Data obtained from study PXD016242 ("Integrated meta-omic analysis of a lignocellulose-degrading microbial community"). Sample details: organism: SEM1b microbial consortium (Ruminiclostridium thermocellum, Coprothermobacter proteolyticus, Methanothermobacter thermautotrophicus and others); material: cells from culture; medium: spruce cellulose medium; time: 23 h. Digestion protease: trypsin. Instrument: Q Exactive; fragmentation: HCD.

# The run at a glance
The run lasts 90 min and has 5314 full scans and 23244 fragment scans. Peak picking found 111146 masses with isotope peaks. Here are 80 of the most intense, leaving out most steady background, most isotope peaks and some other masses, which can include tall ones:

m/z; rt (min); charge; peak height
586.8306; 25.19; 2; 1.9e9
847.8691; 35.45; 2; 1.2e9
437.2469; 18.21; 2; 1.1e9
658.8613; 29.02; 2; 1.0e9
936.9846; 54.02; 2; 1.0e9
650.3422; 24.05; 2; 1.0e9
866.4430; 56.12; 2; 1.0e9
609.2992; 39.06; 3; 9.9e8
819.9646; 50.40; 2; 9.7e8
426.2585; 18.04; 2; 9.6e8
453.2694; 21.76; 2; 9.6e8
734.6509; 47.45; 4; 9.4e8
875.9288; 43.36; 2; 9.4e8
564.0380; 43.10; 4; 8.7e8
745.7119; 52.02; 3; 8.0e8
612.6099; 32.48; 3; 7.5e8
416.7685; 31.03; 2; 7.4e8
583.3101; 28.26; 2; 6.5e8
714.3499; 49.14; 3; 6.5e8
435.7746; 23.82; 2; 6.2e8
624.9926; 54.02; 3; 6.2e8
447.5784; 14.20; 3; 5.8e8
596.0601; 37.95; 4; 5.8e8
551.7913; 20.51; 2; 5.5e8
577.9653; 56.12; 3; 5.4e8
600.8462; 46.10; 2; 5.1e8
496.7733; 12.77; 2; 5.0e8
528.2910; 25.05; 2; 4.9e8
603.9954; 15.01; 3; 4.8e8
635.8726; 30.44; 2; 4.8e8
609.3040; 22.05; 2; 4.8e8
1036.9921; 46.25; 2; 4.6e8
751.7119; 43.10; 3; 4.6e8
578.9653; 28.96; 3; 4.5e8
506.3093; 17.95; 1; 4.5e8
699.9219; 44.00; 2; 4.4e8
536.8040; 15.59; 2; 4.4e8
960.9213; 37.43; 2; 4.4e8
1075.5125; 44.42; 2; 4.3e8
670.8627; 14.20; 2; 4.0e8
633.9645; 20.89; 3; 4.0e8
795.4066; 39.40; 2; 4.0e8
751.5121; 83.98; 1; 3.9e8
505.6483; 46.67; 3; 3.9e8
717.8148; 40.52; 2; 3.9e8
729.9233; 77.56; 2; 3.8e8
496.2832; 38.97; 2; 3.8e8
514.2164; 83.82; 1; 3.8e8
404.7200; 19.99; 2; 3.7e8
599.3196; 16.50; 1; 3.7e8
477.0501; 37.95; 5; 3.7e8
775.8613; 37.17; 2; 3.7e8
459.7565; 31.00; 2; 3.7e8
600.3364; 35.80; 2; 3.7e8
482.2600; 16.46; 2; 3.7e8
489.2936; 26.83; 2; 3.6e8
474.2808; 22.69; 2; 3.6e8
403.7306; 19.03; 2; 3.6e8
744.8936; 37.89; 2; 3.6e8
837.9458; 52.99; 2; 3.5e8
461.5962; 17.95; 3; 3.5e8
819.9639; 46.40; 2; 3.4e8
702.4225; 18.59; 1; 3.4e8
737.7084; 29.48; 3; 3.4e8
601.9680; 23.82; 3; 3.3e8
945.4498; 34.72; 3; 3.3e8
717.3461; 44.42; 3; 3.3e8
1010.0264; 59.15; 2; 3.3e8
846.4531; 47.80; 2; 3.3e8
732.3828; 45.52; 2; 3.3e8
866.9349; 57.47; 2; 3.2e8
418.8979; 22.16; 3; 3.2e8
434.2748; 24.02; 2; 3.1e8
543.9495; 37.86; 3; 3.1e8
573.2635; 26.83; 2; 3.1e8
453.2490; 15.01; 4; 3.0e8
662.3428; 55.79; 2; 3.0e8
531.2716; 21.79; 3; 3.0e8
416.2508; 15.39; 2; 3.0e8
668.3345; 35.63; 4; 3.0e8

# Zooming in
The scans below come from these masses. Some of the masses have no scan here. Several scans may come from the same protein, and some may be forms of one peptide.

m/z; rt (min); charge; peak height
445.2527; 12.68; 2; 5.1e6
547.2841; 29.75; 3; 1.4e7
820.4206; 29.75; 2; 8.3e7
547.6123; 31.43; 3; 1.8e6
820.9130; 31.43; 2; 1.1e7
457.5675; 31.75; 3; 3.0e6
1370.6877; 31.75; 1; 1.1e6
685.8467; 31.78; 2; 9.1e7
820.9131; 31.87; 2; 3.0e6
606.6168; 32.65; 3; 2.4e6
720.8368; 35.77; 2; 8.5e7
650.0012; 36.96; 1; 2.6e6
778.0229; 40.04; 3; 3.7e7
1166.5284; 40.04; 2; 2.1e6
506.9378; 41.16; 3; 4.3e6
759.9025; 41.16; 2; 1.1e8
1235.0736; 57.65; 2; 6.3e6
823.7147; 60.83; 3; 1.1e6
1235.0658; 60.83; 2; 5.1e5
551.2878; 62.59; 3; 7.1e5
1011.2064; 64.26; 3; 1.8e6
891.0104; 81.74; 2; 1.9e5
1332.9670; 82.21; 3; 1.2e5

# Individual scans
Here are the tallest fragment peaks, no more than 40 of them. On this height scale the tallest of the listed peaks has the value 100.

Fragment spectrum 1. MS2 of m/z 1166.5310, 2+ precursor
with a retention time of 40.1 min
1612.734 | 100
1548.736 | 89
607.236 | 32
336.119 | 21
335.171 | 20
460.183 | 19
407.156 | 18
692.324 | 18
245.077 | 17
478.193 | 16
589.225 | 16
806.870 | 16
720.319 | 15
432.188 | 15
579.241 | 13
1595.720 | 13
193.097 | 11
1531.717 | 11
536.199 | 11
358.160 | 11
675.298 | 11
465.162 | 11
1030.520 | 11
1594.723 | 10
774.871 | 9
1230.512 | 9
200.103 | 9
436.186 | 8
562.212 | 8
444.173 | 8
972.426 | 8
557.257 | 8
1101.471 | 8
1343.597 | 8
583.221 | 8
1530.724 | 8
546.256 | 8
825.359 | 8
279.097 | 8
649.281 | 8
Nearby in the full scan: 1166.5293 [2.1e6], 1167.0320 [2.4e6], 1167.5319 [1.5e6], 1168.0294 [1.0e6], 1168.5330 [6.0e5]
Match: AAGYN(+0.98)EIPATLEKFNEM(+15.99)C(+57.02)EK
How sure: strong, 90%
Fragment annotation:
y13+ 1612.734
y13-CH4SO+ 1548.736
b6+ 607.236
int. GYN(+0.98) 336.119
b5-H2O+ 460.183
int. AGYN(+0.98) 407.156
a7+ 692.324
int. N(+0.98)E 245.077
b5+ 478.193
b6-H2O+ 589.225
y13++ 806.870
b7+ 720.319
a6+ 579.241
y13-NH3+ 1595.720
int. N(+0.98)EI 358.160
int. GYN(+0.98)E 465.162
y13-H2O+ 1594.723
y13-CH4SO++ 774.871
y9+ 1230.512
b3+ 200.103
y3+ 436.186
b10-NH3+ 972.426
y8+ 1101.471
y10+ 1343.597
y4+ 583.221
int. YN(+0.98) 279.097

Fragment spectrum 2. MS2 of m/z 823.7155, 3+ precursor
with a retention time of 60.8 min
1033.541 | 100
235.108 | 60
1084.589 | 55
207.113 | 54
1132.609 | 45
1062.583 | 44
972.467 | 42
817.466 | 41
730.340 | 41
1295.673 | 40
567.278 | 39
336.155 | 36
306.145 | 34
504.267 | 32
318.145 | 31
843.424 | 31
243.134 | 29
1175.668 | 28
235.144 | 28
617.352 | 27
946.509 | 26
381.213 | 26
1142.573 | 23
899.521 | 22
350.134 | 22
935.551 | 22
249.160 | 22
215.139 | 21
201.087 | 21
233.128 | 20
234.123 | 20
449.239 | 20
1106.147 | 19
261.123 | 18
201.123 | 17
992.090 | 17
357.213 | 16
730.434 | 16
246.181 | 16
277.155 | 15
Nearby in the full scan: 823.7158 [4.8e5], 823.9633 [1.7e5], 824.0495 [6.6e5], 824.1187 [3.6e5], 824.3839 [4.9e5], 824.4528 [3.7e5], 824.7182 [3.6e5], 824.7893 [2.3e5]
Match: AYAEPYC(+57.02)TLEEGIELYGEYAK
How sure: strong, 90%
Fragment annotation:
b2+ 235.108
a2+ 207.113
y8+ 972.467
y6+ 730.340
y5+ 567.278
b3+ 306.145
y7+ 843.424
y3+ 381.213
y10+ 1142.573
int. YGE 350.134
y2-NH3+ 201.123

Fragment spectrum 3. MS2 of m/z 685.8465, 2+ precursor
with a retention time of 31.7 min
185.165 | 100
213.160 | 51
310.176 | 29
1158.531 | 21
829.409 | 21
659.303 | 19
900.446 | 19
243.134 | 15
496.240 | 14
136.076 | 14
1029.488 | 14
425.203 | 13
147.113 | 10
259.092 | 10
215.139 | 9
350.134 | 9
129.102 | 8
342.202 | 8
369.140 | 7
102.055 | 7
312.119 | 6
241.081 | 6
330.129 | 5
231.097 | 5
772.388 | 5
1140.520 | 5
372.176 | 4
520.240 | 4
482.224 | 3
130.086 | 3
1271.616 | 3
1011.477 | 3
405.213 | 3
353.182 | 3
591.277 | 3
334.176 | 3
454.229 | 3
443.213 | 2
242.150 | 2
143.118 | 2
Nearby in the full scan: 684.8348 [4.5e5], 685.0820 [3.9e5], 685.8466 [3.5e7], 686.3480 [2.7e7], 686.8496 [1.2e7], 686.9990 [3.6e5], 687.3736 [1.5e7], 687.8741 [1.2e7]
Match: VLEEAGLYADYK
How sure: very strong, 99%
Fragment annotation:
a2+ 185.165
b2+ 213.160
y2+ 310.176
y10+ 1158.531
y7+ 829.409
y5+ 659.303
y8+ 900.446
int. LE 243.134
y4+ 496.240
immonium Y 136.076
y9+ 1029.488
y3+ 425.203
y1+ 147.113
int. EE 259.092
int. LE-CO 215.139
int. YAD 350.134
y1-H2O+ 129.102
b3+ 342.202
immonium E 102.055
int. EEA-H2O 312.119
int. EE-H2O 241.081
int. EEA 330.129
int. EE-CO 231.097
y6+ 772.388
y10-H2O+ 1140.520
int. LEE 372.176
y1-NH3+ 130.086
y11+ 1271.616
y9-H2O+ 1011.477
int. AGLY 405.213
int. GLY 334.176
int. LEEA 443.213
int. AGL 242.150

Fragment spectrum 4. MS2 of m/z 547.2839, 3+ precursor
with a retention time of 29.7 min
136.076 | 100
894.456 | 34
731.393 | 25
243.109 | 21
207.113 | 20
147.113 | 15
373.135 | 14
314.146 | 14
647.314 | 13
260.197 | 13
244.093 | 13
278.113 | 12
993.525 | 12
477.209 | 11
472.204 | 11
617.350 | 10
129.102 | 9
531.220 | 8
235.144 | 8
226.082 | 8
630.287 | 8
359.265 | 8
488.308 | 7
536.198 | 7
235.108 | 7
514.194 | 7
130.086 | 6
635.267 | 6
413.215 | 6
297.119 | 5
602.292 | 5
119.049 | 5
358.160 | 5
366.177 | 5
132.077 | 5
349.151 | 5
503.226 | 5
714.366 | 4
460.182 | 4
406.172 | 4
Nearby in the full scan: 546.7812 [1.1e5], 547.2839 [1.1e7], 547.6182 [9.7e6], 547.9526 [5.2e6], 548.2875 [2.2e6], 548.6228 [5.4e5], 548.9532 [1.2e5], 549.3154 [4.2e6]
Match: AYNQAVVYNEEVIK
How sure: very strong, 99%
Fragment annotation:
immonium Y 136.076
y7+ 894.456
y6+ 731.393
int. NQ 243.109
a2+ 207.113
y1+ 147.113
int. NEE 373.135
int. NQA 314.146
b6+ 647.314
y2+ 260.197
int. NE 244.093
int. YN 278.113
y8+ 993.525
b4+ 477.209
int. NEEV 472.204
y5+ 617.350
y1-H2O+ 129.102
b5-NH3+ 531.220
int. NE-H2O 226.082
b6-NH3+ 630.287
y3+ 359.265
y4+ 488.308
int. YNEE 536.198
b2+ 235.108
y1-NH3+ 130.086
int. NQAV 413.215
int. EEV 358.160
b3+ 349.151
y6-NH3+ 714.366
b4-NH3+ 460.182
int. YNQ 406.172

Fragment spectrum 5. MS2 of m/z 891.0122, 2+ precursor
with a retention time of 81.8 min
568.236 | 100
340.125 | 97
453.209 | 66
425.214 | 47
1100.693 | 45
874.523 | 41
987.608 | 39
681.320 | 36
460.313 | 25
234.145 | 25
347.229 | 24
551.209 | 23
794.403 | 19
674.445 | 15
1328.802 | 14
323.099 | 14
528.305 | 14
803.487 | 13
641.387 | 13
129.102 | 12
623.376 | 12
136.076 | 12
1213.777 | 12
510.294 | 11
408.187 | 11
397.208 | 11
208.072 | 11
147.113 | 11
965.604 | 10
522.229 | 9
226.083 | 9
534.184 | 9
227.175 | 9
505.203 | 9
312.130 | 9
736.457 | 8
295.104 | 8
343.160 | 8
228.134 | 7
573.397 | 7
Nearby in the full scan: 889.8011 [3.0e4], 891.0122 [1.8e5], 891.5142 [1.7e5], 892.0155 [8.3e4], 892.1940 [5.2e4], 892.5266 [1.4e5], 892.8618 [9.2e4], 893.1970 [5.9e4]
Match: (-17.03)-QNNLDILLAETIILSK
How sure: very strong, 99%
Fragment annotation:
b5+ 568.236
b3+ 340.125
b4+ 453.209
a4+ 425.214
y10+ 1100.693
y8+ 874.523
y9+ 987.608
b6+ 681.320
y4+ 460.313
y2+ 234.145
y3+ 347.229
b5-NH3+ 551.209
b7+ 794.403
y6+ 674.445
y12+ 1328.802
b3-NH3+ 323.099
y7+ 803.487
y1-H2O+ 129.102
y11+ 1213.777
b2-H2O+ 208.072
y1+ 147.113
b2+ 226.083
int. IL 227.175
a3+ 312.130
int. NLD 343.160
int. NL 228.134
y5+ 573.397

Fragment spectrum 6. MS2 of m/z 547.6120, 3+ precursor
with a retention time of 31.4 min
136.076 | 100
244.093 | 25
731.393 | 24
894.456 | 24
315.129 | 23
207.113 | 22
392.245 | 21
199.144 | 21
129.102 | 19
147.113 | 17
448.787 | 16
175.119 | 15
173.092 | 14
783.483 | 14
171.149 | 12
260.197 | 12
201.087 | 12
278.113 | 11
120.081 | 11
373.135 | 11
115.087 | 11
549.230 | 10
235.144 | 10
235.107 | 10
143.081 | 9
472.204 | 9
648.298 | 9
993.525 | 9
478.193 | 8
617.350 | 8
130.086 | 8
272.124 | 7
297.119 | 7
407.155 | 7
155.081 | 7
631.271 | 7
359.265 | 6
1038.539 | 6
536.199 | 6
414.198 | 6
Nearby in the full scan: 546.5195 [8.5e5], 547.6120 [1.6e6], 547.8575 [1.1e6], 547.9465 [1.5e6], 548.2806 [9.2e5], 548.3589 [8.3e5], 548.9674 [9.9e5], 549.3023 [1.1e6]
Against scan 4, this peptide measures about 0.98 Da heavier. Recurring here: scan 4's b2+, y1+, y2+, y3+, y5+, y6+, y7+ and y8+. Shifted by that mass: scan 4's b4+ to 478.193, b6+ to 648.298.
Match: AYNQ(+0.98)AVVYNEEVIK
How sure: weak, 55%
Lower-ranked matches: AYN(+0.98)QAVVYNEEVIK [weak, 40%]
Localization is not certain.
Fragment annotation under the best match:
immonium Y 136.076
int. NQ(+0.98) 244.093
y6+ 731.393
y7+ 894.456
int. NQ(+0.98)A 315.129
a2+ 207.113
int. VV 199.144
y1-H2O+ 129.102
y1+ 147.113
int. Q(+0.98)A-CO 173.092
int. VV-CO 171.149
y2+ 260.197
int. Q(+0.98)A 201.087
int. YN 278.113
int. NEE 373.135
b5+ 549.230
b2+ 235.107
int. NEEV 472.204
b6+ 648.298
y8+ 993.525
b4+ 478.193
y5+ 617.350
y1-NH3+ 130.086
int. YNQ(+0.98) 407.155
b6-NH3+ 631.271
y3+ 359.265
int. YNEE 536.199
int. NQ(+0.98)AV 414.198

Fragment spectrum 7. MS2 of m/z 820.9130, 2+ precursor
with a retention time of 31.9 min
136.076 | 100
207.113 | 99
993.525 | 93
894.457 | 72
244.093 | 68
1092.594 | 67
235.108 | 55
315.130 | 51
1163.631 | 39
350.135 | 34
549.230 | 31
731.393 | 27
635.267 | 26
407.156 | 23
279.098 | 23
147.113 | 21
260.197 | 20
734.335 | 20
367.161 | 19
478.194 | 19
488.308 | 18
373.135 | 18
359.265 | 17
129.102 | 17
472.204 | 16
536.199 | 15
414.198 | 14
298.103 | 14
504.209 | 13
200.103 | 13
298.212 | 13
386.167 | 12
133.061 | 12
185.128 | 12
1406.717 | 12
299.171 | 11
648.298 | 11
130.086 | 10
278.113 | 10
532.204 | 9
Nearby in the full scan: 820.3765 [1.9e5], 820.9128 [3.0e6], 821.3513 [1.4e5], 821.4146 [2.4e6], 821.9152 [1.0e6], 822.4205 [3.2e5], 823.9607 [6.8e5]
Against scan 4, this peptide measures about 0.98 Da heavier. Recurring here: that scan's b2+, y1+, y2+, y3+, y4+, y6+, y7+ and y8+. Shifted by that mass: scan 4's b3+ to 350.135, b4+ to 478.194, b6+ to 648.298.
Match: AYN(+0.98)QAVVYNEEVIK
How sure: very strong, 98%
Fragment annotation:
immonium Y 136.076
a2+ 207.113
y8+ 993.525
y7+ 894.457
int. N(+0.98)Q 244.093
y9+ 1092.594
b2+ 235.108
int. N(+0.98)QA 315.130
y10+ 1163.631
b3+ 350.135
b5+ 549.230
y6+ 731.393
int. YN(+0.98)Q 407.156
int. YN(+0.98) 279.098
y1+ 147.113
y2+ 260.197
b4+ 478.194
y4+ 488.308
int. NEE 373.135
y3+ 359.265
y1-H2O+ 129.102
int. NEEV 472.204
int. YNEE 536.199
int. N(+0.98)QAV 414.198
int. QA 200.103
y12+ 1406.717
int. QAV 299.171
b6+ 648.298
y1-NH3+ 130.086
int. YN 278.113
b5-NH3+ 532.204

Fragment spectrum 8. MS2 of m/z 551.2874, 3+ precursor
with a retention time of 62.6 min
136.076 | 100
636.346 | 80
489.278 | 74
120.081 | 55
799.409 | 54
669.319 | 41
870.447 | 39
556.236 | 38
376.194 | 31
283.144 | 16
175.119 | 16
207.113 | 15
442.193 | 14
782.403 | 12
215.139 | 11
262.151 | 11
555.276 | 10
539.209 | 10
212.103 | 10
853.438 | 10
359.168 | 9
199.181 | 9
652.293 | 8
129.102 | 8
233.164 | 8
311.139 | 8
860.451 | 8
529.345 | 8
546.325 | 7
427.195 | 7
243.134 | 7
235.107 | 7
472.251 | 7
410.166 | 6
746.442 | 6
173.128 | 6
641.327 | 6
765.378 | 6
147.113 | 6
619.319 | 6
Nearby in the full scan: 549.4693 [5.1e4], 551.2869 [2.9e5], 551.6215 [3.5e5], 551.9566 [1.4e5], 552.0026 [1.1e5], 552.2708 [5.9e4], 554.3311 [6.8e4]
Match: NPSGAEILAYFLNSR
How sure: very strong, 99%
Fragment annotation:
immonium Y 136.076
y5+ 636.346
y4+ 489.278
immonium F 120.081
y6+ 799.409
b7+ 669.319
y7+ 870.447
b6+ 556.236
y3+ 376.194
int. YF-CO 283.144
y1+ 175.119
int. AY-CO 207.113
int. PSGAE 442.193
b8+ 782.403
int. EI-CO 215.139
y2+ 262.151
int. PSGAEI 555.276
b6-NH3+ 539.209
b2+ 212.103
b9+ 853.438
y3-NH3+ 359.168
b7-NH3+ 652.293
int. YF 311.139
b5+ 427.195
int. EI 243.134
int. AY 235.107
y4-NH3+ 472.251
b5-NH3+ 410.166
a7+ 641.327
b8-NH3+ 765.378
y5-NH3+ 619.319

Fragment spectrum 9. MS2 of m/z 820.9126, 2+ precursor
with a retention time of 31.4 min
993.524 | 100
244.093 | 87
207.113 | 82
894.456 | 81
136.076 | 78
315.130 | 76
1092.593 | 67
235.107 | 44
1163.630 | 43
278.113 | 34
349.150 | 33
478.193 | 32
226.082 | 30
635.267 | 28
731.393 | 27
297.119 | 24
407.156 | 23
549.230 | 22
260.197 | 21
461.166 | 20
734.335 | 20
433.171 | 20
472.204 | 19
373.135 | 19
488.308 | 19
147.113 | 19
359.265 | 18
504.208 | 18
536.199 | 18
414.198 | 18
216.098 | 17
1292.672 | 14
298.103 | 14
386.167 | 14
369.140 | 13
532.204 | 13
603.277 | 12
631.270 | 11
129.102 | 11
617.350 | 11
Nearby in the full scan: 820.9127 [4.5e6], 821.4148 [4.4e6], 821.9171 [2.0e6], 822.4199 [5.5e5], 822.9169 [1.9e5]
The same precursor as scan 7 and at about the same time. A modification may sit on another residue here, which would move the fragments between the two sites. Recurring here: scan 7's y2+, y3+, y4+, y6+, y7+, y8+, y9+ and y10+.
Match: AYNQ(+0.98)AVVYNEEVIK
How sure: very strong, 99%
Fragment annotation:
y8+ 993.524
int. NQ(+0.98) 244.093
a2+ 207.113
y7+ 894.456
immonium Y 136.076
int. NQ(+0.98)A 315.130
y9+ 1092.593
b2+ 235.107
y10+ 1163.630
int. YN 278.113
b3+ 349.150
b4+ 478.193
y6+ 731.393
int. YNQ(+0.98) 407.156
b5+ 549.230
y2+ 260.197
b4-NH3+ 461.166
int. NEEV 472.204
int. NEE 373.135
y4+ 488.308
y1+ 147.113
y3+ 359.265
int. YNEE 536.199
int. NQ(+0.98)AV 414.198
int. NQ(+0.98)-CO 216.098
y11+ 1292.672
b5-NH3+ 532.204
b6-NH3+ 631.270
y1-H2O+ 129.102
y5+ 617.350

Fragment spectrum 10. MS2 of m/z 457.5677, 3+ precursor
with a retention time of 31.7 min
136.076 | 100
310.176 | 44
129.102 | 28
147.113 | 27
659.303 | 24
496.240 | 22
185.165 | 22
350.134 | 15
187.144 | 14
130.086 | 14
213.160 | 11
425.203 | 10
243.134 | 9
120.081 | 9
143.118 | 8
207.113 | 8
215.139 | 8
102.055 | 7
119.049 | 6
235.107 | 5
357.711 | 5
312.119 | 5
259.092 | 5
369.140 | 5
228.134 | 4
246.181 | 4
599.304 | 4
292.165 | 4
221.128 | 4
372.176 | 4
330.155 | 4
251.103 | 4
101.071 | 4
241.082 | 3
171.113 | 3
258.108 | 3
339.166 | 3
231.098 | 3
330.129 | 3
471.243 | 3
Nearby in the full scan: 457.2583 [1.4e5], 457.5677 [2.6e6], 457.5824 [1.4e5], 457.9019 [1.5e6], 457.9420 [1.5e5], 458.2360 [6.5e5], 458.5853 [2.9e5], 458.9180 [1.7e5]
Same neutral mass as scan 3, in a different charge state and at about the same time. Shared peaks include scan 3's b2+, y1+, y2+, y3+, y4+ and y5+.
Match: VLEEAGLYADYK
How sure: very strong, 99%
Fragment annotation:
immonium Y 136.076
y2+ 310.176
y1-H2O+ 129.102
y1+ 147.113
y5+ 659.303
y4+ 496.240
a2+ 185.165
int. YAD 350.134
y1-NH3+ 130.086
b2+ 213.160
y3+ 425.203
int. LE 243.134
int. GL-CO 143.118
int. YA-CO 207.113
int. LE-CO 215.139
immonium E 102.055
int. YA 235.107
int. EEA-H2O 312.119
int. EE 259.092
b6+ 599.304
y2-H2O+ 292.165
int. LEE 372.176
y5++ 330.155
int. EE-H2O 241.082
int. GL 171.113
int. EAG 258.108
int. EE-CO 231.098
int. EEA 330.129
b4+ 471.243

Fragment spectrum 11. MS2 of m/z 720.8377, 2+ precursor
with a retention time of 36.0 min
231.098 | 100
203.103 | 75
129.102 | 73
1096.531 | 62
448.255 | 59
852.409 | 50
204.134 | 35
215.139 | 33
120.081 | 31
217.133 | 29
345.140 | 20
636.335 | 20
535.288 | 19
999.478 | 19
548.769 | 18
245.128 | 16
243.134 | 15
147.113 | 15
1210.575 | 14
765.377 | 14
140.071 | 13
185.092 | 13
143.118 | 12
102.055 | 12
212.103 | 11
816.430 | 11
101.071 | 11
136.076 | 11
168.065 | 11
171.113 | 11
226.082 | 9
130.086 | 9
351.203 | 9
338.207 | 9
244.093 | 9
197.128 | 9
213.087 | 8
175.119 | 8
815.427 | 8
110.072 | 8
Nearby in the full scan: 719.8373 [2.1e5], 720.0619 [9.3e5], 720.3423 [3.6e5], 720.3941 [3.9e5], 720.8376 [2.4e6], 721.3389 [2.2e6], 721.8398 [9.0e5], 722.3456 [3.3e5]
Match: none found

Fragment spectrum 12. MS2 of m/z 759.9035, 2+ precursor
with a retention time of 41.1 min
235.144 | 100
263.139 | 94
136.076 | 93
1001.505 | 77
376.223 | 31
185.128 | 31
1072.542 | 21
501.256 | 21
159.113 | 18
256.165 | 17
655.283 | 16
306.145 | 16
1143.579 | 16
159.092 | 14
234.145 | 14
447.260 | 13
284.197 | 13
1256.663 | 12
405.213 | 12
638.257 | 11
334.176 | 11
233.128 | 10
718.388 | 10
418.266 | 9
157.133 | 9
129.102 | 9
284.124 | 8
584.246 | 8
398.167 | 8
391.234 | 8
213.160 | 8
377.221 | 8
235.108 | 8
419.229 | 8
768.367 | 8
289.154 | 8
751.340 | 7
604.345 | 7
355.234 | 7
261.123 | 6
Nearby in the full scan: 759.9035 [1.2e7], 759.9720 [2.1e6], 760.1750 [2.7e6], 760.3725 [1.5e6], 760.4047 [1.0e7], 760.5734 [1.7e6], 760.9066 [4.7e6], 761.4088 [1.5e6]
Match: YVLAAPADNWAISK
How sure: very strong, 99%
Fragment annotation:
a2+ 235.144
b2+ 263.139
immonium Y 136.076
y9+ 1001.505
b3+ 376.223
int. LA 185.128
y10+ 1072.542
y9++ 501.256
int. LAA 256.165
int. PADNWA 655.283
y11+ 1143.579
immonium W 159.092
y2+ 234.145
b4+ 447.260
int. VLA 284.197
y12+ 1256.663
y6+ 718.388
y4+ 418.266
int. LA-CO 157.133
y1-H2O+ 129.102
int. PAD 284.124
int. PADNW 584.246
int. PADN 398.167
int. VL 213.160
y5+ 604.345
int. VLAA 355.234

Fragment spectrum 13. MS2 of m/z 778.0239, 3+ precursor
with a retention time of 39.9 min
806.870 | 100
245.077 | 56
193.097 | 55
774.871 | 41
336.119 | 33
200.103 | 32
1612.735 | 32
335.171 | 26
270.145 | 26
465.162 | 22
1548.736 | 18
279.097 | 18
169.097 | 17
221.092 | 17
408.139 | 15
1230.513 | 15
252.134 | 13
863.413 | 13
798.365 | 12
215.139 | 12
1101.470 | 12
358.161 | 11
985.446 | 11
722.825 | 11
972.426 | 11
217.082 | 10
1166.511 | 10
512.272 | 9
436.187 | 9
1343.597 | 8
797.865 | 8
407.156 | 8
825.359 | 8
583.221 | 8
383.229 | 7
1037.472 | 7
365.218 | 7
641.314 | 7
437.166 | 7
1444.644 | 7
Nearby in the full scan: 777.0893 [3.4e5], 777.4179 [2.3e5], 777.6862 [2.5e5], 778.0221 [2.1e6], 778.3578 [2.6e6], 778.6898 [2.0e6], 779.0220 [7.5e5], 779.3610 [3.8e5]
Same neutral mass as scan 1, at another charge and at about the same time. Shared peaks include scan 1's b3+, y3+, y4+, y8+, y9+, y10+, y13+ and y13++.
Match: AAGYN(+0.98)EIPATLEKFNEM(+15.99)C(+57.02)EK
How sure: strong, 95%
Fragment annotation:
y13++ 806.870
y13-CH4SO++ 774.871
int. GYN(+0.98) 336.119
b3+ 200.103
y13+ 1612.735
int. PAT 270.145
int. GYN(+0.98)E 465.162
y13-CH4SO+ 1548.736
int. YN(+0.98)E 408.139
y9+ 1230.513
int. PAT-H2O 252.134
y14++ 863.413
y13-NH3++ 798.365
y8+ 1101.470
int. N(+0.98)EI 358.161
y16++ 985.446
y11++ 722.825
b10-NH3+ 972.426
y9-CH4SO+ 1166.511
int. PATLE 512.272
y3+ 436.187
y10+ 1343.597
y13-H2O++ 797.865
int. AGYN(+0.98) 407.156
y4+ 583.221
int. IPAT 383.229
y8-CH4SO+ 1037.472
y11+ 1444.644

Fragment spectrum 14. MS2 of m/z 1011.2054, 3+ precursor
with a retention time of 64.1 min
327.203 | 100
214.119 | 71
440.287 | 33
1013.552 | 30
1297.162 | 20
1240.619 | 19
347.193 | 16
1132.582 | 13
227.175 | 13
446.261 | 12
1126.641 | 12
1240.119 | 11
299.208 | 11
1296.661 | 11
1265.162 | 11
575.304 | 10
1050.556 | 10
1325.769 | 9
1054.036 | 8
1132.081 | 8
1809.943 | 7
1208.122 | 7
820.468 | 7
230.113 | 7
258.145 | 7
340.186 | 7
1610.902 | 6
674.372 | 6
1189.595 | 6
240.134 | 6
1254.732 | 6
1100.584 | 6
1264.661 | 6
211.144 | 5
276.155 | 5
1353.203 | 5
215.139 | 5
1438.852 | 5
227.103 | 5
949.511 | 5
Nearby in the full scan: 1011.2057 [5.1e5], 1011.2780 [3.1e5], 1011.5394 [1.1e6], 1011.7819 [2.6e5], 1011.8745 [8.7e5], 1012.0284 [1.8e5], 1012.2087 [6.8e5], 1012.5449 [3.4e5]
Match: not identified

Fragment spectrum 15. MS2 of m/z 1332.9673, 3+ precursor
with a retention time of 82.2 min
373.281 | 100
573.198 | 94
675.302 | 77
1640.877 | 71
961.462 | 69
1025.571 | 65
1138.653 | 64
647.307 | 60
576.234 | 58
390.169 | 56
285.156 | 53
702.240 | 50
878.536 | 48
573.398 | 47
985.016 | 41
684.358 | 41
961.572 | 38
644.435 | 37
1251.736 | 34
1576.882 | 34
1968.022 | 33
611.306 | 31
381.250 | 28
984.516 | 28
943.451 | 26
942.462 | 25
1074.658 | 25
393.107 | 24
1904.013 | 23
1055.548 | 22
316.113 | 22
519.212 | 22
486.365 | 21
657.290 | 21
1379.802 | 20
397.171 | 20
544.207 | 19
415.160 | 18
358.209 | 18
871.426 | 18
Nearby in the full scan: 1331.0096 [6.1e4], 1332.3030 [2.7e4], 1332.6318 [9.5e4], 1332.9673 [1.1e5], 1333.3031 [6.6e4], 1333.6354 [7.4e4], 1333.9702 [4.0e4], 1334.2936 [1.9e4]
Match: no confident match

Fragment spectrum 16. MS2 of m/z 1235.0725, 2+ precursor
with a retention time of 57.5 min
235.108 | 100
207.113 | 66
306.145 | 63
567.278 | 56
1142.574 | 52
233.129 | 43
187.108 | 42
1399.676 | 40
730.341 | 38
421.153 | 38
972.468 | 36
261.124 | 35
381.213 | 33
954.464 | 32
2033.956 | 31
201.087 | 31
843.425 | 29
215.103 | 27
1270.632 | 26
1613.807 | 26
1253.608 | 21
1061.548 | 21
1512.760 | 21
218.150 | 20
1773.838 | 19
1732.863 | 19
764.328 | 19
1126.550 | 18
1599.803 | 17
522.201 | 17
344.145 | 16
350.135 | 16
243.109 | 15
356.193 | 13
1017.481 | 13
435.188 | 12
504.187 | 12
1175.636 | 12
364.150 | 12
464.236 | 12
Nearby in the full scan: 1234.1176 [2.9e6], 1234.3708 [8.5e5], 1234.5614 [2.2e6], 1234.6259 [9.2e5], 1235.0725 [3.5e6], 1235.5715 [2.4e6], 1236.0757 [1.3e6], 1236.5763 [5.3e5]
The same neutral mass as scan 2, at another charge, but 3 min earlier. Recurring here: scan 2's b2+, b3+, y3+, y5+, y6+, y7+, y8+ and y10+.
Match: AYAEPYC(+57.02)TLEEGIELYGEYAK
How sure: very strong, 99%
Fragment annotation:
b2+ 235.108
a2+ 207.113
b3+ 306.145
y5+ 567.278
y10+ 1142.574
int. PY-CO 233.129
y6+ 730.341
int. PYC(+57.02) 421.153
y8+ 972.468
int. PY 261.124
y3+ 381.213
y8-H2O+ 954.464
int. AE 201.087
y7+ 843.425
y11-H2O+ 1253.608
y2+ 218.150
int. PYC(+57.02)TLE 764.328
int. PYC(+57.02)T 522.201
int. YGE 350.135
b4+ 435.188
int. YAE 364.150

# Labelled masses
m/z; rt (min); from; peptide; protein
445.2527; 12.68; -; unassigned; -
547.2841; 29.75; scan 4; AYNQAVVYNEEVIK; Extracellular solute-binding protein family 1 (L7VLV4)
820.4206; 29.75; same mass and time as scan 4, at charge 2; AYNQAVVYNEEVIK; Extracellular solute-binding protein family 1 (L7VLV4)
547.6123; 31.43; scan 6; AYNQ(+0.98)AVVYNEEVIK (site uncertain); Extracellular solute-binding protein family 1 (L7VLV4)
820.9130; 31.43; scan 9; AYNQ(+0.98)AVVYNEEVIK; Extracellular solute-binding protein family 1 (L7VLV4)
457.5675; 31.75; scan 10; VLEEAGLYADYK; Extracellular solute-binding protein family 1 (L7VLV4)
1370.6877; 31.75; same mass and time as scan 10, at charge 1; VLEEAGLYADYK; Extracellular solute-binding protein family 1 (L7VLV4)
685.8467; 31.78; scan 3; VLEEAGLYADYK; Extracellular solute-binding protein family 1 (L7VLV4)
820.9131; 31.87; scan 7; AYN(+0.98)QAVVYNEEVIK; Extracellular solute-binding protein family 1 (L7VLV4)
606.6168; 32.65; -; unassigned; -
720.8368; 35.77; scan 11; unassigned; -
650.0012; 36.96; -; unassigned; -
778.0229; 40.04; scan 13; AAGYN(+0.98)EIPATLEKFNEM(+15.99)C(+57.02)EK; Extracellular solute-binding protein family 1 (L7VLV4)
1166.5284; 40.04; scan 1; AAGYN(+0.98)EIPATLEKFNEM(+15.99)C(+57.02)EK; Extracellular solute-binding protein family 1 (L7VLV4)
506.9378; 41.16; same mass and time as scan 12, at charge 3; YVLAAPADNWAISK; Extracellular solute-binding protein family 1 (L7VLV4)
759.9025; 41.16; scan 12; YVLAAPADNWAISK; Extracellular solute-binding protein family 1 (L7VLV4)
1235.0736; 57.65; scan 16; AYAEPYC(+57.02)TLEEGIELYGEYAK; Extracellular solute-binding protein family 1 (L7VLV4)
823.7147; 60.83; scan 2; AYAEPYC(+57.02)TLEEGIELYGEYAK; Extracellular solute-binding protein family 1 (L7VLV4)
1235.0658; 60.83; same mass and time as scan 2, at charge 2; AYAEPYC(+57.02)TLEEGIELYGEYAK; Extracellular solute-binding protein family 1 (L7VLV4)
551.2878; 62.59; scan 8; NPSGAEILAYFLNSR; Peptidase, M28 family (B5Y765)
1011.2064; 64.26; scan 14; unassigned; -
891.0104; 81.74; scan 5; (-17.03)-QNNLDILLAETIILSK; Peptidase, M28 family (B5Y765)
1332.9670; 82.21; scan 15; unassigned; -

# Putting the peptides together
- Scans 1, 2, 3, 4, 6, 7, 9, 10, 12, 13 and 16: 5 peptides of Extracellular solute-binding protein family 1 (Cst_c04690, L7VLV4, Thermoclostridium stercorarium). These scans cover residues 138-158, 175-208, 335-348 and 420-431 of its 475 residues.
- Scans 5 and 8: 2 peptides of Peptidase, M28 family (COPRO5265_0243, B5Y765, Coprothermobacter proteolyticus). These scans cover residues 422-436 and 478-493 of its 527 residues.